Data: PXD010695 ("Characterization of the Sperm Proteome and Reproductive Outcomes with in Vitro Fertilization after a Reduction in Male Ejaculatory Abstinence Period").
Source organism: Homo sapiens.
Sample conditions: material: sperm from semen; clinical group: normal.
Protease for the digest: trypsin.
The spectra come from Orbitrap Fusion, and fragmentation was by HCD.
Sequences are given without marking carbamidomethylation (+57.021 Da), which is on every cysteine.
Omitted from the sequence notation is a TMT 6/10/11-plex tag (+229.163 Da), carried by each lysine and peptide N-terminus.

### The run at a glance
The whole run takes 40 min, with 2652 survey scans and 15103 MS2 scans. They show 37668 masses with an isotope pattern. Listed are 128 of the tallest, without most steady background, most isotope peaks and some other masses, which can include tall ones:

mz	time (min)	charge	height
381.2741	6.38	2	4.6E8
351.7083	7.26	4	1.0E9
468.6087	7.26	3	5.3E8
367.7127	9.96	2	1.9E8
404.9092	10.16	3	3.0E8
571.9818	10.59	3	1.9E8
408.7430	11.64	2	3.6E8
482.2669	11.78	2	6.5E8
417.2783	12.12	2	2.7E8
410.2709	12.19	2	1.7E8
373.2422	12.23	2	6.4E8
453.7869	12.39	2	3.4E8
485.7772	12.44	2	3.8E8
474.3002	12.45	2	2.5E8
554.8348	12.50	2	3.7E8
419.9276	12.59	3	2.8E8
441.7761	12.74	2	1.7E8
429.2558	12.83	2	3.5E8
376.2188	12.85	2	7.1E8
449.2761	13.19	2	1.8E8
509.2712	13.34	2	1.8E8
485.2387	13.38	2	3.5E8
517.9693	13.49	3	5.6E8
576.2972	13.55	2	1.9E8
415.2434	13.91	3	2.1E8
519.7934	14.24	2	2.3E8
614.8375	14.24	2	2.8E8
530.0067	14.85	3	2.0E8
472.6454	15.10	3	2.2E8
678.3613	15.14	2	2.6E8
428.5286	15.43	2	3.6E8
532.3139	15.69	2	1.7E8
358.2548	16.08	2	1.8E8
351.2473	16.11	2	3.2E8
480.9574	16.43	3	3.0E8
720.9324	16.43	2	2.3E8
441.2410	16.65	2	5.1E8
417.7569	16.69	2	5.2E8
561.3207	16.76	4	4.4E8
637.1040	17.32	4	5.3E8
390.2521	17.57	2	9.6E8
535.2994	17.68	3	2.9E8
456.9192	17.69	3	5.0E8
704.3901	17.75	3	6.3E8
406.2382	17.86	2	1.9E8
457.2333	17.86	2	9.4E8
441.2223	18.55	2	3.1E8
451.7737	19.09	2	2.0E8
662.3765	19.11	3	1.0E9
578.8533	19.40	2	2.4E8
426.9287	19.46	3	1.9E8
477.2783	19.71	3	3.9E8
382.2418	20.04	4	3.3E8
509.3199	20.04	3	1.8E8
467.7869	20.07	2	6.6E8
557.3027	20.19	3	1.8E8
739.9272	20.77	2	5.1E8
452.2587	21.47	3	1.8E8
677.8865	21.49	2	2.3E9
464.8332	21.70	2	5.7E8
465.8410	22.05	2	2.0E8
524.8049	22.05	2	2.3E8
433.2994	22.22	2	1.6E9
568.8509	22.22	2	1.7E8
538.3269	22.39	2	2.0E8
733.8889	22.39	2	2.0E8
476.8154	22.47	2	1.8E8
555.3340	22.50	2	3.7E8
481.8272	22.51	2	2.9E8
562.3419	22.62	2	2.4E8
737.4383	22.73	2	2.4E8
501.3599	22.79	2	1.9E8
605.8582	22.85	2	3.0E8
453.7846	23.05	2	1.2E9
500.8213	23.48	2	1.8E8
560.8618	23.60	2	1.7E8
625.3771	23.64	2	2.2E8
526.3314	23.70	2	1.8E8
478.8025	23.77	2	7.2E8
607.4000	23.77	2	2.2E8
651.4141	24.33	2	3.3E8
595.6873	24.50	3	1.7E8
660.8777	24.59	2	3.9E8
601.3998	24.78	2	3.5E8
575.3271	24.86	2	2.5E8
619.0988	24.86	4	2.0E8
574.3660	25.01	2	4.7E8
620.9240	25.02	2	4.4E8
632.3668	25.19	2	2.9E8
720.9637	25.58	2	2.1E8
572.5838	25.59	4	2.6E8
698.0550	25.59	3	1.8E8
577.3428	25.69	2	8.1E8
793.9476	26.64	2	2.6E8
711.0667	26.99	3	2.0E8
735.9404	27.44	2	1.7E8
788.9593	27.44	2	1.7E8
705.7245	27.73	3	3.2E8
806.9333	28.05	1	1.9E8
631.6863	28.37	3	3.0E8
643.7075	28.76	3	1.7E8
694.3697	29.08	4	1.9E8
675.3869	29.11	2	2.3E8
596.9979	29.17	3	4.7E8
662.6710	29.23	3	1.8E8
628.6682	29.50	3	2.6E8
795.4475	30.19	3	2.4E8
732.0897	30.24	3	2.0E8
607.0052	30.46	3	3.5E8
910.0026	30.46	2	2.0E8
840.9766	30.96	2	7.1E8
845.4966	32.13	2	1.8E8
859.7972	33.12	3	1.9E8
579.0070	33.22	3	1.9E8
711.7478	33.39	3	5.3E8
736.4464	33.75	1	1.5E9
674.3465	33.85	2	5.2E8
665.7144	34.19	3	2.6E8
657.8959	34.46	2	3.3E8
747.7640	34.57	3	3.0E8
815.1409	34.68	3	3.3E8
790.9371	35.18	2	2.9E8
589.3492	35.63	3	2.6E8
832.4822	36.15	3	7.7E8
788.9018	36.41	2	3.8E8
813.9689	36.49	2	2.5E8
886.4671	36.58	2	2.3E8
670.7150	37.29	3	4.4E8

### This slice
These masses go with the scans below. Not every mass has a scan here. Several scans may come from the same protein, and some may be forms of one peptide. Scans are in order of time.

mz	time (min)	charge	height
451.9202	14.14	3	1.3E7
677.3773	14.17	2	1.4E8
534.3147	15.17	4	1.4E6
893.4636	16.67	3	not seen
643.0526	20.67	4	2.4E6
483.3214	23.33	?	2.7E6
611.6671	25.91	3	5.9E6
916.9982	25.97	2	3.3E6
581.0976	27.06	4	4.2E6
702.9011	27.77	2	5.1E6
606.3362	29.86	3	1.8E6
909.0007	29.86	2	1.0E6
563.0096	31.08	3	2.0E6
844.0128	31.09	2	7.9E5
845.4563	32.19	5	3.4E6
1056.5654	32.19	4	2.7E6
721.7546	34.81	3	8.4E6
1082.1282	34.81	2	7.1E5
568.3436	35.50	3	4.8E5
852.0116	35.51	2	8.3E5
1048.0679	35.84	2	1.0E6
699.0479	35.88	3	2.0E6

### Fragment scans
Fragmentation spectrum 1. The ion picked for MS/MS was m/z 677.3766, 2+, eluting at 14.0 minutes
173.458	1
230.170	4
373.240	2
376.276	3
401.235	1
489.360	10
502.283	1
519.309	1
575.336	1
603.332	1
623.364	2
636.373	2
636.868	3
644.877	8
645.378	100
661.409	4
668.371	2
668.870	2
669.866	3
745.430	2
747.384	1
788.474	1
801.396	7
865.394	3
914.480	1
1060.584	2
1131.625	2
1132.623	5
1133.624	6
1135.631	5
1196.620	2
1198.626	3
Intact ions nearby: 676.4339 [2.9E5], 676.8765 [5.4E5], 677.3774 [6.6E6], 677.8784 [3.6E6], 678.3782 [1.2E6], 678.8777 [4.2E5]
Peptide call: GNTTM[Oxidation]DIK
ID confidence: fairly confident
Source protein: Isoform 3 of Calcium-binding tyrosine phosphorylation-regulated protein (CABYR, O75952-3) (or a close relative)
Assigned peaks:
ion	m/z
intact tag	230.170
a(2)	373.240
y(1)	376.276
b(2)	401.235
y(2)	489.360
b(3)	502.283
a(4)	575.336
b(4)	603.332
p-CH4SO++	645.378
p-H2O++	668.371
p-NH3++	668.870
y(5)-CH4SO	788.474
b(6)-CH4SO	801.396
b(6)	865.394
b(7)-CH4SO	914.480

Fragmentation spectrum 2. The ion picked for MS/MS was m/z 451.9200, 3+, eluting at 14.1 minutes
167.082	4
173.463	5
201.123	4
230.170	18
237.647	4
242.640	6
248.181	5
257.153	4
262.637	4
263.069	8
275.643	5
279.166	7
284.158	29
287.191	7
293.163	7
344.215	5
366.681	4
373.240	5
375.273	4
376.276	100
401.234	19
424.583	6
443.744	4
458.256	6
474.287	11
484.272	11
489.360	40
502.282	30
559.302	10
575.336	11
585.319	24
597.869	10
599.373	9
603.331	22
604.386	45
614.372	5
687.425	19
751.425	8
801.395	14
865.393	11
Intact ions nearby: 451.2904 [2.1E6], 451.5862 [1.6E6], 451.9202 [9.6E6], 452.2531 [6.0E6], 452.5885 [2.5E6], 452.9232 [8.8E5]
The same neutral mass as scan 1, in a different charge state and at about the same time. The peaks in common include that scan's b(2), b(3), b(4), b(6), y(1) and y(2).
Peptide call: GNTTM[Oxidation]DIK
ID confidence: confident
Source protein: Isoform 3 of Calcium-binding tyrosine phosphorylation-regulated protein (CABYR, O75952-3) (or a close relative)
Assigned peaks:
ion	m/z
intact tag	230.170
internal M[Oxidation]D	263.069
b(1)	287.191
a(2)	373.240
y(1)	376.276
b(2)	401.234
a(3)	474.287
b(3)-H2O	484.272
y(2)	489.360
b(3)	502.282
a(4)	575.336
b(4)-H2O	585.319
b(4)	603.331
y(3)	604.386
y(4)-CH4SO	687.425
y(4)	751.425
b(6)-CH4SO	801.395
b(6)	865.393

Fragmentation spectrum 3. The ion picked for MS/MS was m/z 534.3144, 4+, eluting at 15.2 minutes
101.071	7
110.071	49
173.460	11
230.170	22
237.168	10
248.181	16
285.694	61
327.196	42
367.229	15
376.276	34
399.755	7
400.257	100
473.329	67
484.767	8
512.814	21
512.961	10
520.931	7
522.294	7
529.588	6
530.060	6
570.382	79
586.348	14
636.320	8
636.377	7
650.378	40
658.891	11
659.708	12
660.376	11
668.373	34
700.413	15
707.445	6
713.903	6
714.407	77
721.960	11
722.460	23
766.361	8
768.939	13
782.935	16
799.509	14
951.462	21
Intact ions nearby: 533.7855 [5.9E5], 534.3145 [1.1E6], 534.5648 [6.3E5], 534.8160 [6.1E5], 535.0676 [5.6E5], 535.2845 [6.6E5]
Peptide call: PKDPQFQQHPPK
ID confidence: confident
Source protein: Isoform 3 of Calcium-binding tyrosine phosphorylation-regulated protein (CABYR, O75952-3)
Assigned peaks:
ion	m/z
immonium Q	101.071
immonium H	110.071
intact tag	230.170
y(2)++	237.168
y(3)++	285.694
y(1)	376.276
b(3)++	400.257
y(2)	473.329
b(5)++	512.814
b(9)+++	522.294
p-NH3++++	530.060
y(3)	570.382
b(6)++	586.348
b(7)++	650.378
y(9)++	668.373
y(4)	707.445
b(8)++	714.407
internal PQFQQH	766.361
b(9)++	782.935
b(3)	799.509

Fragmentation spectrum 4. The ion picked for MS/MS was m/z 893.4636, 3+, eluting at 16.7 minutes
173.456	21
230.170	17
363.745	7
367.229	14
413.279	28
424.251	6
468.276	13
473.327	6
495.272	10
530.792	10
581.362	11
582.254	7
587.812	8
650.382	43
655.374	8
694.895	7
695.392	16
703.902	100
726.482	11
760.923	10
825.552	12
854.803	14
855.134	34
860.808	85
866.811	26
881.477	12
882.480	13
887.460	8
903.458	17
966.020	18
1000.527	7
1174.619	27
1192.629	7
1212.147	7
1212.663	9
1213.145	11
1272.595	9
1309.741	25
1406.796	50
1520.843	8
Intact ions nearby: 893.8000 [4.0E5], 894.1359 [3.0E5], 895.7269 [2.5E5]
Peptide call: HTLS[Phospho]PQNANPPSGQDVPRPK
ID confidence: confident
Source protein: Isoform 3 of Calcium-binding tyrosine phosphorylation-regulated protein (CABYR, O75952-3)
Assigned peaks:
ion	m/z
intact tag	230.170
y(4)++	363.745
b(1)	367.229
y(5)++	413.279
b(2)	468.276
y(2)	473.327
b(7)-H3PO4++	495.272
b(8)-H3PO4++	530.792
b(3)	581.362
internal PPSGQD	582.254
b(9)-H3PO4++	587.812
b(4)-H3PO4	650.382
y(10)++	655.374
y(11)-H2O++	694.895
y(11)-NH3++	695.392
y(11)++	703.902
y(4)	726.482
y(12)++	760.923
y(5)	825.552
p-H3PO4+++	860.808
p-H2O+++	887.460
y(16)++	966.020
y(17)-H3PO4++	1000.527
b(9)-H3PO4	1174.619
b(9)	1272.595
y(10)	1309.741
y(11)	1406.796
y(12)	1520.843

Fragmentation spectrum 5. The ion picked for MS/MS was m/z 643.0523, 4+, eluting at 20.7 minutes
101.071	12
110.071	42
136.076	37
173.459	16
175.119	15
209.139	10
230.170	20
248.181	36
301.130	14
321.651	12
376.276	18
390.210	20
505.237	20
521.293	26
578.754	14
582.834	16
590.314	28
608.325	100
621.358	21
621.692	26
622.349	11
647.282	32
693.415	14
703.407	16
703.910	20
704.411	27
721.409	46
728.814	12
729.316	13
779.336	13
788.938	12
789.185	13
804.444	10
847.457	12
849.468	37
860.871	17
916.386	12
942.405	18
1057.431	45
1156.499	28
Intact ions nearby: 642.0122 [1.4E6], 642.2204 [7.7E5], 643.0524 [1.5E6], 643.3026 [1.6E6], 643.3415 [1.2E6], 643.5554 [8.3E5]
Peptide call: GSFSIQYTYHVDANDHDQSR
ID confidence: confident
Source protein: Semenogelin-1 (SEMG1, P04279)
Assigned peaks:
ion	m/z
immonium Q	101.071
immonium H	110.071
immonium Y	136.076
y(1)	175.119
intact tag	230.170
internal YH	301.130
y(5)++	321.651
y(3)	390.210
y(4)	505.237
b(3)	521.293
y(10)++	578.754
b(4)-H2O	590.314
b(4)	608.325
y(11)++	647.282
a(5)	693.415
b(5)	721.409
y(12)++	728.814
y(12)++ iso1	729.316
y(13)++	779.336
b(6)	849.468
y(14)++	860.871
y(15)-NH3++	916.386
y(8)	942.405
y(9)	1057.431
y(10)	1156.499

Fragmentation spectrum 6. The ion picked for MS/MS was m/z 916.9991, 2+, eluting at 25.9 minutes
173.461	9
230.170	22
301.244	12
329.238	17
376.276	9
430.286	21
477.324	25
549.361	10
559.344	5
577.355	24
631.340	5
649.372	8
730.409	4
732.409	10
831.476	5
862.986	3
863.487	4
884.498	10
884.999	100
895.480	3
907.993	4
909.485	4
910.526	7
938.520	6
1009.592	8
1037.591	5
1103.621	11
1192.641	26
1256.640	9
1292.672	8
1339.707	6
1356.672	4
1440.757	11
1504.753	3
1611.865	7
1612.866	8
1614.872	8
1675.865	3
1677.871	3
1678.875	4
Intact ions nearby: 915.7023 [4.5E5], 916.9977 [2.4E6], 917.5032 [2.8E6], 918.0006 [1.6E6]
Peptide call: VTFPTYVM[Oxidation]GDTK
ID confidence: confident
Source protein: Isoform 3 of Calcium-binding tyrosine phosphorylation-regulated protein (CABYR, O75952-3)
Assigned peaks:
ion	m/z
intact tag	230.170
a(1)	301.244
b(1)	329.238
y(1)	376.276
b(2)	430.286
y(2)	477.324
a(3)	549.361
b(3)-H2O	559.344
b(3)	577.355
y(4)	649.372
y(5)-CH4SO	732.409
y(6)-CH4SO	831.476
p-CH4SO++	884.999
y(6)	895.480
p-H2O++	907.993
a(6)	910.526
b(6)	938.520
a(7)	1009.592
b(7)	1037.591
y(9)-CH4SO	1192.641
y(9)	1256.640
b(10)-CH4SO	1292.672
y(10)-CH4SO	1339.707
b(10)	1356.672
y(11)-CH4SO	1440.757
y(11)	1504.753

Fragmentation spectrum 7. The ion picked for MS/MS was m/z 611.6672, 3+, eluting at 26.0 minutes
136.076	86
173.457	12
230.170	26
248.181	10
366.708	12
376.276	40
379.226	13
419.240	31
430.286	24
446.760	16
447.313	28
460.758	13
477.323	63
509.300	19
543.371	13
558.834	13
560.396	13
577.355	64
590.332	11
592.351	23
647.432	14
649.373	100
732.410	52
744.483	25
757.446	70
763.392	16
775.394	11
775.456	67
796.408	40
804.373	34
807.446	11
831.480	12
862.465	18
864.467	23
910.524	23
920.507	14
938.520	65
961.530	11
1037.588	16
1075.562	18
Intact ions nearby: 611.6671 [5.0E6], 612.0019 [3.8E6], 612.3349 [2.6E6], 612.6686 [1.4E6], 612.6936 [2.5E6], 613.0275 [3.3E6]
Same neutral mass as scan 6, in a different charge state and at about the same time. Shared peaks include that scan's b(2), b(3), b(6), b(7), y(1), y(2) and y(4).
Peptide call: VTFPTYVM[Oxidation]GDTK
ID confidence: confident
Source protein: Isoform 3 of Calcium-binding tyrosine phosphorylation-regulated protein (CABYR, O75952-3)
Assigned peaks:
ion	m/z
immonium Y	136.076
intact tag	230.170
y(1)	376.276
b(2)	430.286
y(2)	477.323
b(3)	577.355
p-CH4SO+++	590.332
y(3)	592.351
y(4)	649.373
y(5)-CH4SO	732.410
b(5)-H2O	757.446
b(5)	775.456
y(5)	796.408
y(6)-CH4SO	831.480
a(6)	910.524
b(6)-H2O	920.507
b(6)	938.520
b(7)	1037.588

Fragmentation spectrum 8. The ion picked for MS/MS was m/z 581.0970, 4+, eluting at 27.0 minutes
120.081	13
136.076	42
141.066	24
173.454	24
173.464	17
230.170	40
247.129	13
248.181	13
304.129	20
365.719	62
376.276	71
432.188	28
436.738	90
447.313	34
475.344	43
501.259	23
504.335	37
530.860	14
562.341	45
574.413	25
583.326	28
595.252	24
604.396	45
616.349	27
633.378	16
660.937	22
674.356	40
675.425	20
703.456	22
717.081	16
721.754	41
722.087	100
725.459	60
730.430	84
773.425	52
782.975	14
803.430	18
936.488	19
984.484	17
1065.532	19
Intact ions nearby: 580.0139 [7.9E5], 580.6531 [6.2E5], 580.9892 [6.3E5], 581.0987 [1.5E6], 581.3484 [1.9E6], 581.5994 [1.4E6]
Peptide call: LREEDEIFKEVVK
ID confidence: confident
Source protein: Cilia- and flagella-associated protein 91 (CFAP91, Q7Z4T9)
Assigned peaks:
ion	m/z
immonium F	120.081
intact tag	230.170
y(1)	376.276
b(5)++	436.738
y(2)	475.344
b(6)++	501.259
y(5)++	530.860
y(3)	574.413
b(10)+++	583.326
y(6)++	604.396
b(11)+++	616.349
y(7)++	660.937
y(4)	703.456
y(8)++	725.459
y(9)++	782.975
b(6)-NH3	984.484

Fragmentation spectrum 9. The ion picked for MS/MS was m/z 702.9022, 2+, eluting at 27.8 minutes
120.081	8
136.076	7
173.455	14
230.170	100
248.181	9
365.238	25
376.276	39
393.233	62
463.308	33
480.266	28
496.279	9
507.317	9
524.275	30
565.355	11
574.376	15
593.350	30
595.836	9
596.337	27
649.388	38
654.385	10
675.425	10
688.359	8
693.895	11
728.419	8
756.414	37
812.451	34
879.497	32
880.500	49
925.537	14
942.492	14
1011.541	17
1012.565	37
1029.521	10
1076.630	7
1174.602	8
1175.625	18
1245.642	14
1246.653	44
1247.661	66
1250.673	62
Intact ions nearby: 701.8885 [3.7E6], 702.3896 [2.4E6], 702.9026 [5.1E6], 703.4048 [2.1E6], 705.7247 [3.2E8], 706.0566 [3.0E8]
Peptide call: YSLYWSK
ID confidence: confident
Source protein: Cilia- and flagella-associated protein 91 (CFAP91, Q7Z4T9)
Assigned peaks:
ion	m/z
immonium Y	136.076
intact tag	230.170
a(1)	365.238
y(1)	376.276
b(1)	393.233
y(2)	463.308
b(2)	480.266
a(3)	565.355
b(3)	593.350
y(3)	649.388
p-H2O++	693.895
a(4)	728.419
b(4)	756.414
y(4)	812.451
y(5)	925.537
b(5)	942.492
y(6)	1012.565
b(6)	1029.521

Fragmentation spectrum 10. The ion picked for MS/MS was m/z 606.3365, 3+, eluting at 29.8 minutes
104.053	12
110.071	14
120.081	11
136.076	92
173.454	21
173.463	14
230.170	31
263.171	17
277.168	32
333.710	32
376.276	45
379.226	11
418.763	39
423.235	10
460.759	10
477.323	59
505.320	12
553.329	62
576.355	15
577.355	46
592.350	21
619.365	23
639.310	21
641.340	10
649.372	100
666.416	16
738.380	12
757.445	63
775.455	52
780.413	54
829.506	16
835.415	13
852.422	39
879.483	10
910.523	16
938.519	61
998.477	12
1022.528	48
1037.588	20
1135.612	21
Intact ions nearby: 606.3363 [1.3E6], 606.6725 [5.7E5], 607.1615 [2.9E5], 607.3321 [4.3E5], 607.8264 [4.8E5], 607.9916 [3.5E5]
Against scan 7, this peptide measures about 15.99 Da lighter. The peaks in common include scan 7's b(3), b(5), b(6), b(7), y(1), y(2), y(3) and y(4). Shifted by that mass: scan 7's y(5) to 780.413.
Peptide call: VTFPTYVMGDTK
ID confidence: confident
Source protein: Isoform 3 of Calcium-binding tyrosine phosphorylation-regulated protein (CABYR, O75952-3)
Assigned peaks:
ion	m/z
immonium M	104.053
immonium F	120.081
immonium Y	136.076
intact tag	230.170
y(1)	376.276
y(2)	477.323
b(3)	577.355
y(3)	592.350
y(4)	649.372
b(5)-H2O	757.445
b(5)	775.455
y(5)	780.413
y(6)	879.483
a(6)	910.523
b(6)	938.519
b(7)	1037.588

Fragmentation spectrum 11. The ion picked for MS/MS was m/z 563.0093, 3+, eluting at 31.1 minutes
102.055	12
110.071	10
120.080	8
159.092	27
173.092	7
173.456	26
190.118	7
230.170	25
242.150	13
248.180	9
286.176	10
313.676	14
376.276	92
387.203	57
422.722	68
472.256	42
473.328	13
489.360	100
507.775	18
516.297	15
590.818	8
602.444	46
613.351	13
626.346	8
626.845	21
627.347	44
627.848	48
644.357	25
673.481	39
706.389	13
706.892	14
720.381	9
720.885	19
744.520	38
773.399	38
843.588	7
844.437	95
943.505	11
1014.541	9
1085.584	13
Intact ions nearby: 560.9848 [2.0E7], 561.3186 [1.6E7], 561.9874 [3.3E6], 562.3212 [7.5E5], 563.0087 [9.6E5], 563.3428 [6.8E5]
Peptide call: NATQEAVAALLK
ID confidence: confident
Source protein: Multiple PDZ domain protein (MPDZ, O75970)
Assigned peaks:
ion	m/z
immonium E	102.055
internal AT	173.092
intact tag	230.170
internal AVA	242.150
y(1)	376.276
y(2)	489.360
b(3)	516.297
y(3)	602.444
b(4)-H2O	626.346
b(4)	644.357
y(4)	673.481
y(5)	744.520
b(5)	773.399
y(6)	843.588
b(6)	844.437
b(7)	943.505
b(8)	1014.541
b(9)	1085.584

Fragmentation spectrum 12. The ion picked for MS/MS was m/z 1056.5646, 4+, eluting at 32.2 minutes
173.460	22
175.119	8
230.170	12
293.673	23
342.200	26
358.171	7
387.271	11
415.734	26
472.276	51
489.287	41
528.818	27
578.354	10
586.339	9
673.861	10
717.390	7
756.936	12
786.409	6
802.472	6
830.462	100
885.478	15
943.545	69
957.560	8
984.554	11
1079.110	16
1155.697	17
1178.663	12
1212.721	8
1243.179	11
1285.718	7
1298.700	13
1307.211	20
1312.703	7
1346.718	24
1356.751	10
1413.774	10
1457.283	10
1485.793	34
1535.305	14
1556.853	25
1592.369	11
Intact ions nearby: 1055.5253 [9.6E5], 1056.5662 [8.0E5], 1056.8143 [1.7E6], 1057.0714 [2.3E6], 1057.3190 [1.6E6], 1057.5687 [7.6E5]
Peptide call: TSAPPFILVGSNVQEAQGWKPLPGHAVVS[Phospho]QSDVLR
ID confidence: fairly confident
Not ruled out: TSAPPFILVGSNVQEAQGWKPLPGHAVVSQS[Phospho]DVLR (doubtful)
Too few site-determining ions to place the modification firmly.
Source protein: Isoform 3 of Calcium-binding tyrosine phosphorylation-regulated protein (CABYR, O75952-3)
Assigned peaks, taking the likeliest candidate:
ion	m/z
y(1)	175.119
intact tag	230.170
internal VGSN	358.171
y(3)	387.271
b(3)	489.287
b(4)	586.339
y(13)-H3PO4++	673.861
y(6)	717.390
y(7)-H3PO4	786.409
a(6)	802.472
b(6)	830.462
y(8)-H3PO4	885.478
b(7)	943.545
y(16)-H3PO4++	957.560
y(9)-H3PO4	984.554
y(18)-H3PO4++	1079.110
b(9)	1155.697
y(20)-H3PO4++	1178.663
b(10)	1212.721
y(21)-H3PO4++	1243.179
y(22)-H3PO4++	1307.211
y(13)-H3PO4	1346.718
y(23)-H3PO4++	1356.751
y(25)-H3PO4++	1457.283
y(26)-H3PO4++	1485.793
y(15)-H3PO4	1556.853

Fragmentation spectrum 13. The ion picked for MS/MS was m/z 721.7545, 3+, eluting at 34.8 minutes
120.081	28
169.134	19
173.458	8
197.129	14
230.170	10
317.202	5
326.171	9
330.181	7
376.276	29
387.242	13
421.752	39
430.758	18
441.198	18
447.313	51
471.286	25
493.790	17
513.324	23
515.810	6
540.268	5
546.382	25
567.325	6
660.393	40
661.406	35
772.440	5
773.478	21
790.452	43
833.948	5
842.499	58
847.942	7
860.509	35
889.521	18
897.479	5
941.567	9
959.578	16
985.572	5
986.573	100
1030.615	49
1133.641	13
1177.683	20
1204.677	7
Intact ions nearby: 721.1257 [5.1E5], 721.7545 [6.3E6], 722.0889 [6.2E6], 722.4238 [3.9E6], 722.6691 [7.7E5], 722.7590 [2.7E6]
Peptide call: SPVFLSVAFPVEDVAK
ID confidence: confident
Source protein: Isoform 3 of Calcium-binding tyrosine phosphorylation-regulated protein (CABYR, O75952-3)
Assigned peaks:
ion	m/z
immonium F	120.081
internal PV-CO	169.134
internal PV	197.129
intact tag	230.170
b(1)	317.202
internal PVE	326.171
y(1)	376.276
internal PVED	441.198
y(2)	447.313
y(7)++	493.790
b(3)	513.324
internal PVEDV	540.268
y(3)	546.382
y(8)++	567.325
b(4)	660.393
y(4)	661.406
y(5)-H2O	772.440
b(5)	773.478
y(5)	790.452
b(6)-H2O	842.499
b(6)	860.509
y(6)	889.521
b(7)-H2O	941.567
b(7)	959.578
y(7)	986.573
b(8)	1030.615
y(8)	1133.641
b(9)	1177.683
y(9)	1204.677

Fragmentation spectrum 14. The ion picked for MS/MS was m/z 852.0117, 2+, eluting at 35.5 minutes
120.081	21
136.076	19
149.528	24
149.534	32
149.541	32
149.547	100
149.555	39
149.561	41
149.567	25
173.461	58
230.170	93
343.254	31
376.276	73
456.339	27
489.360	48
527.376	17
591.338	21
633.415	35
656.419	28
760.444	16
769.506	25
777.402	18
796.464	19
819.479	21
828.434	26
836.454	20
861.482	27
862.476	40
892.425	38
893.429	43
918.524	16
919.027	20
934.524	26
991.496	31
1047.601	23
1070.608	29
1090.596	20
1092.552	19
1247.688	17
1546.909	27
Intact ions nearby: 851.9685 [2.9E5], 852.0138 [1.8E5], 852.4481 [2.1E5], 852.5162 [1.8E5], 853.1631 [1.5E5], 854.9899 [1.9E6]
Peptide call: LIAELWDSGIK
ID confidence: confident
Source protein: Histidine--tRNA ligase, mitochondrial (HARS2, P49590)
Assigned peaks:
ion	m/z
intact tag	230.170
b(1)	343.254
y(1)	376.276
b(2)	456.339
y(2)	489.360
b(3)	527.376
y(4)	633.415
b(4)	656.419
b(5)	769.506
y(6)	934.524
y(7)	1047.601
b(7)	1070.608
y(9)	1247.688

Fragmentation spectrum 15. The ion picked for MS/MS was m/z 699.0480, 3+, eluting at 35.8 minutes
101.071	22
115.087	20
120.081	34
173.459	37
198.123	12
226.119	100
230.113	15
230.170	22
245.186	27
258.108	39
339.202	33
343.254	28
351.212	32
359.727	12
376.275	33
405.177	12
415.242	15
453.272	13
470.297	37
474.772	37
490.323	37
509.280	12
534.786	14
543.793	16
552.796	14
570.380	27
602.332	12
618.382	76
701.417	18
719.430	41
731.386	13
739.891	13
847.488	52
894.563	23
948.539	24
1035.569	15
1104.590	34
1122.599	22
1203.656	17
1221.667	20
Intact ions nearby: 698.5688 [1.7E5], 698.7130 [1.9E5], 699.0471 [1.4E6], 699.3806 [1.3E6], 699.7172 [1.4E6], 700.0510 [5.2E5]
Peptide call: IFQTQTSSVQEFPQLI
ID confidence: confident
Source protein: Leucine-rich repeat-containing protein 52 (LRRC52, Q8N7C0)
Assigned peaks:
ion	m/z
immonium Q	101.071
immonium F	120.081
internal PQ-CO	198.123
internal PQ	226.119
internal QT	230.113
intact tag	230.170
y(2)	245.186
internal QE	258.108
internal PQL	339.202
b(1)	343.254
internal QEF	405.177
y(4)-NH3	453.272
y(4)	470.297
b(2)	490.323
b(3)	618.382
b(4)-H2O	701.417
b(4)	719.430
b(5)	847.488
b(6)	948.539
b(7)	1035.569
b(8)-H2O	1104.590
b(8)	1122.599
b(9)-H2O	1203.656
b(9)	1221.667

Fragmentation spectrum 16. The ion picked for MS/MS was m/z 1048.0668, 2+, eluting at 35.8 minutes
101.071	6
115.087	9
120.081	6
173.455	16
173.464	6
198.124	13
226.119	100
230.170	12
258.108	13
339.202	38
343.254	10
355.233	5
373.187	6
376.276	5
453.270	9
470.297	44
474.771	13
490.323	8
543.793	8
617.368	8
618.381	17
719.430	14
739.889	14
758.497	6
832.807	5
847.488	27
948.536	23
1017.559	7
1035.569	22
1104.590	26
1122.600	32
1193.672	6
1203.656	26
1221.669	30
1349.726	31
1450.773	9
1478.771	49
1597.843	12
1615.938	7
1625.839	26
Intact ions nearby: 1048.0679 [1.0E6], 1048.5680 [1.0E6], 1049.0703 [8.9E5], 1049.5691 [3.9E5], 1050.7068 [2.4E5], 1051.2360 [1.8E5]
Same neutral mass as scan 15, at another charge and at about the same time. The peaks in common include that scan's b(3), b(4), b(5), b(6), b(7), b(8), b(9) and y(4).
Peptide call: IFQTQTSSVQEFPQLI
ID confidence: confident
Source protein: Leucine-rich repeat-containing protein 52 (LRRC52, Q8N7C0)
Assigned peaks:
ion	m/z
immonium Q	101.071
immonium F	120.081
internal PQ-CO	198.124
internal PQ	226.119
intact tag	230.170
internal QE	258.108
internal PQL	339.202
b(1)	343.254
y(3)-H2O	355.233
internal FPQ	373.187
y(4)-NH3	453.270
y(4)	470.297
b(2)	490.323
y(5)	617.368
b(3)	618.381
b(4)	719.430
b(5)	847.488
b(6)	948.536
b(7)-H2O	1017.559
b(7)	1035.569
b(8)-H2O	1104.590
b(8)	1122.600
a(9)	1193.672
b(9)-H2O	1203.656
b(9)	1221.669
b(10)	1349.726
a(11)	1450.773
b(11)	1478.771
a(12)	1597.843
b(12)	1625.839

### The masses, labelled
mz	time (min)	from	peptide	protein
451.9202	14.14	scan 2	GNTTM[Oxidation]DIK	CABYR (or a close relative)
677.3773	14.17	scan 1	GNTTM[Oxidation]DIK	CABYR (or a close relative)
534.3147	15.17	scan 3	PKDPQFQQHPPK	CABYR
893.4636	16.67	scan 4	HTLS[Phospho]PQNANPPSGQDVPRPK	CABYR
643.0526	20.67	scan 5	GSFSIQYTYHVDANDHDQSR	SEMG1
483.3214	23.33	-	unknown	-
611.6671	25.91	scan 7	VTFPTYVM[Oxidation]GDTK	CABYR
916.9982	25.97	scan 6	VTFPTYVM[Oxidation]GDTK	CABYR
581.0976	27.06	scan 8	LREEDEIFKEVVK	CFAP91
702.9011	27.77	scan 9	YSLYWSK	CFAP91
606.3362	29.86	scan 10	VTFPTYVMGDTK	CABYR
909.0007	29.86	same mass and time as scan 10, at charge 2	VTFPTYVMGDTK	CABYR
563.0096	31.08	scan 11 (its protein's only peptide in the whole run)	NATQEAVAALLK	MPDZ (rests on one peptide)
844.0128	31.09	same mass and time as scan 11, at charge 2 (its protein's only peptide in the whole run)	NATQEAVAALLK	MPDZ (rests on one peptide)
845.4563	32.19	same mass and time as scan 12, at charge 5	TSAPPFILVGSNVQEAQGWKPLPGHAVVS[Phospho]QSDVLR (site uncertain)	CABYR
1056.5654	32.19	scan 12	TSAPPFILVGSNVQEAQGWKPLPGHAVVS[Phospho]QSDVLR (site uncertain)	CABYR
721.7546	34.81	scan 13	SPVFLSVAFPVEDVAK	CABYR
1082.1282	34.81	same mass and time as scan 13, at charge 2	SPVFLSVAFPVEDVAK	CABYR
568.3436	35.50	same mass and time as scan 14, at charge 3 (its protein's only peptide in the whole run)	LIAELWDSGIK	HARS2 (rests on one peptide)
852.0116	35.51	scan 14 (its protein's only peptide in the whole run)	LIAELWDSGIK	HARS2 (rests on one peptide)
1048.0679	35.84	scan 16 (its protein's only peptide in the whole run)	IFQTQTSSVQEFPQLI	LRRC52 (rests on one peptide)
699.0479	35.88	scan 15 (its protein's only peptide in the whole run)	IFQTQTSSVQEFPQLI	LRRC52 (rests on one peptide)

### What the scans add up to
- Scans 1, 2, 3, 4, 6, 7, 10, 12 and 13: 6 peptides of Isoform 3 of Calcium-binding tyrosine phosphorylation-regulated protein (CABYR, O75952-3). These scans cover residues 49-56, 230-253, 255-289 and 308-343 of its 379 residues. 1 of the peptides could also come from a close relative.
- Scans 8 and 9: 2 peptides of Cilia- and flagella-associated protein 91 (CFAP91, Q7Z4T9). These scans cover residues 86-92 and 625-637 of its 767 residues.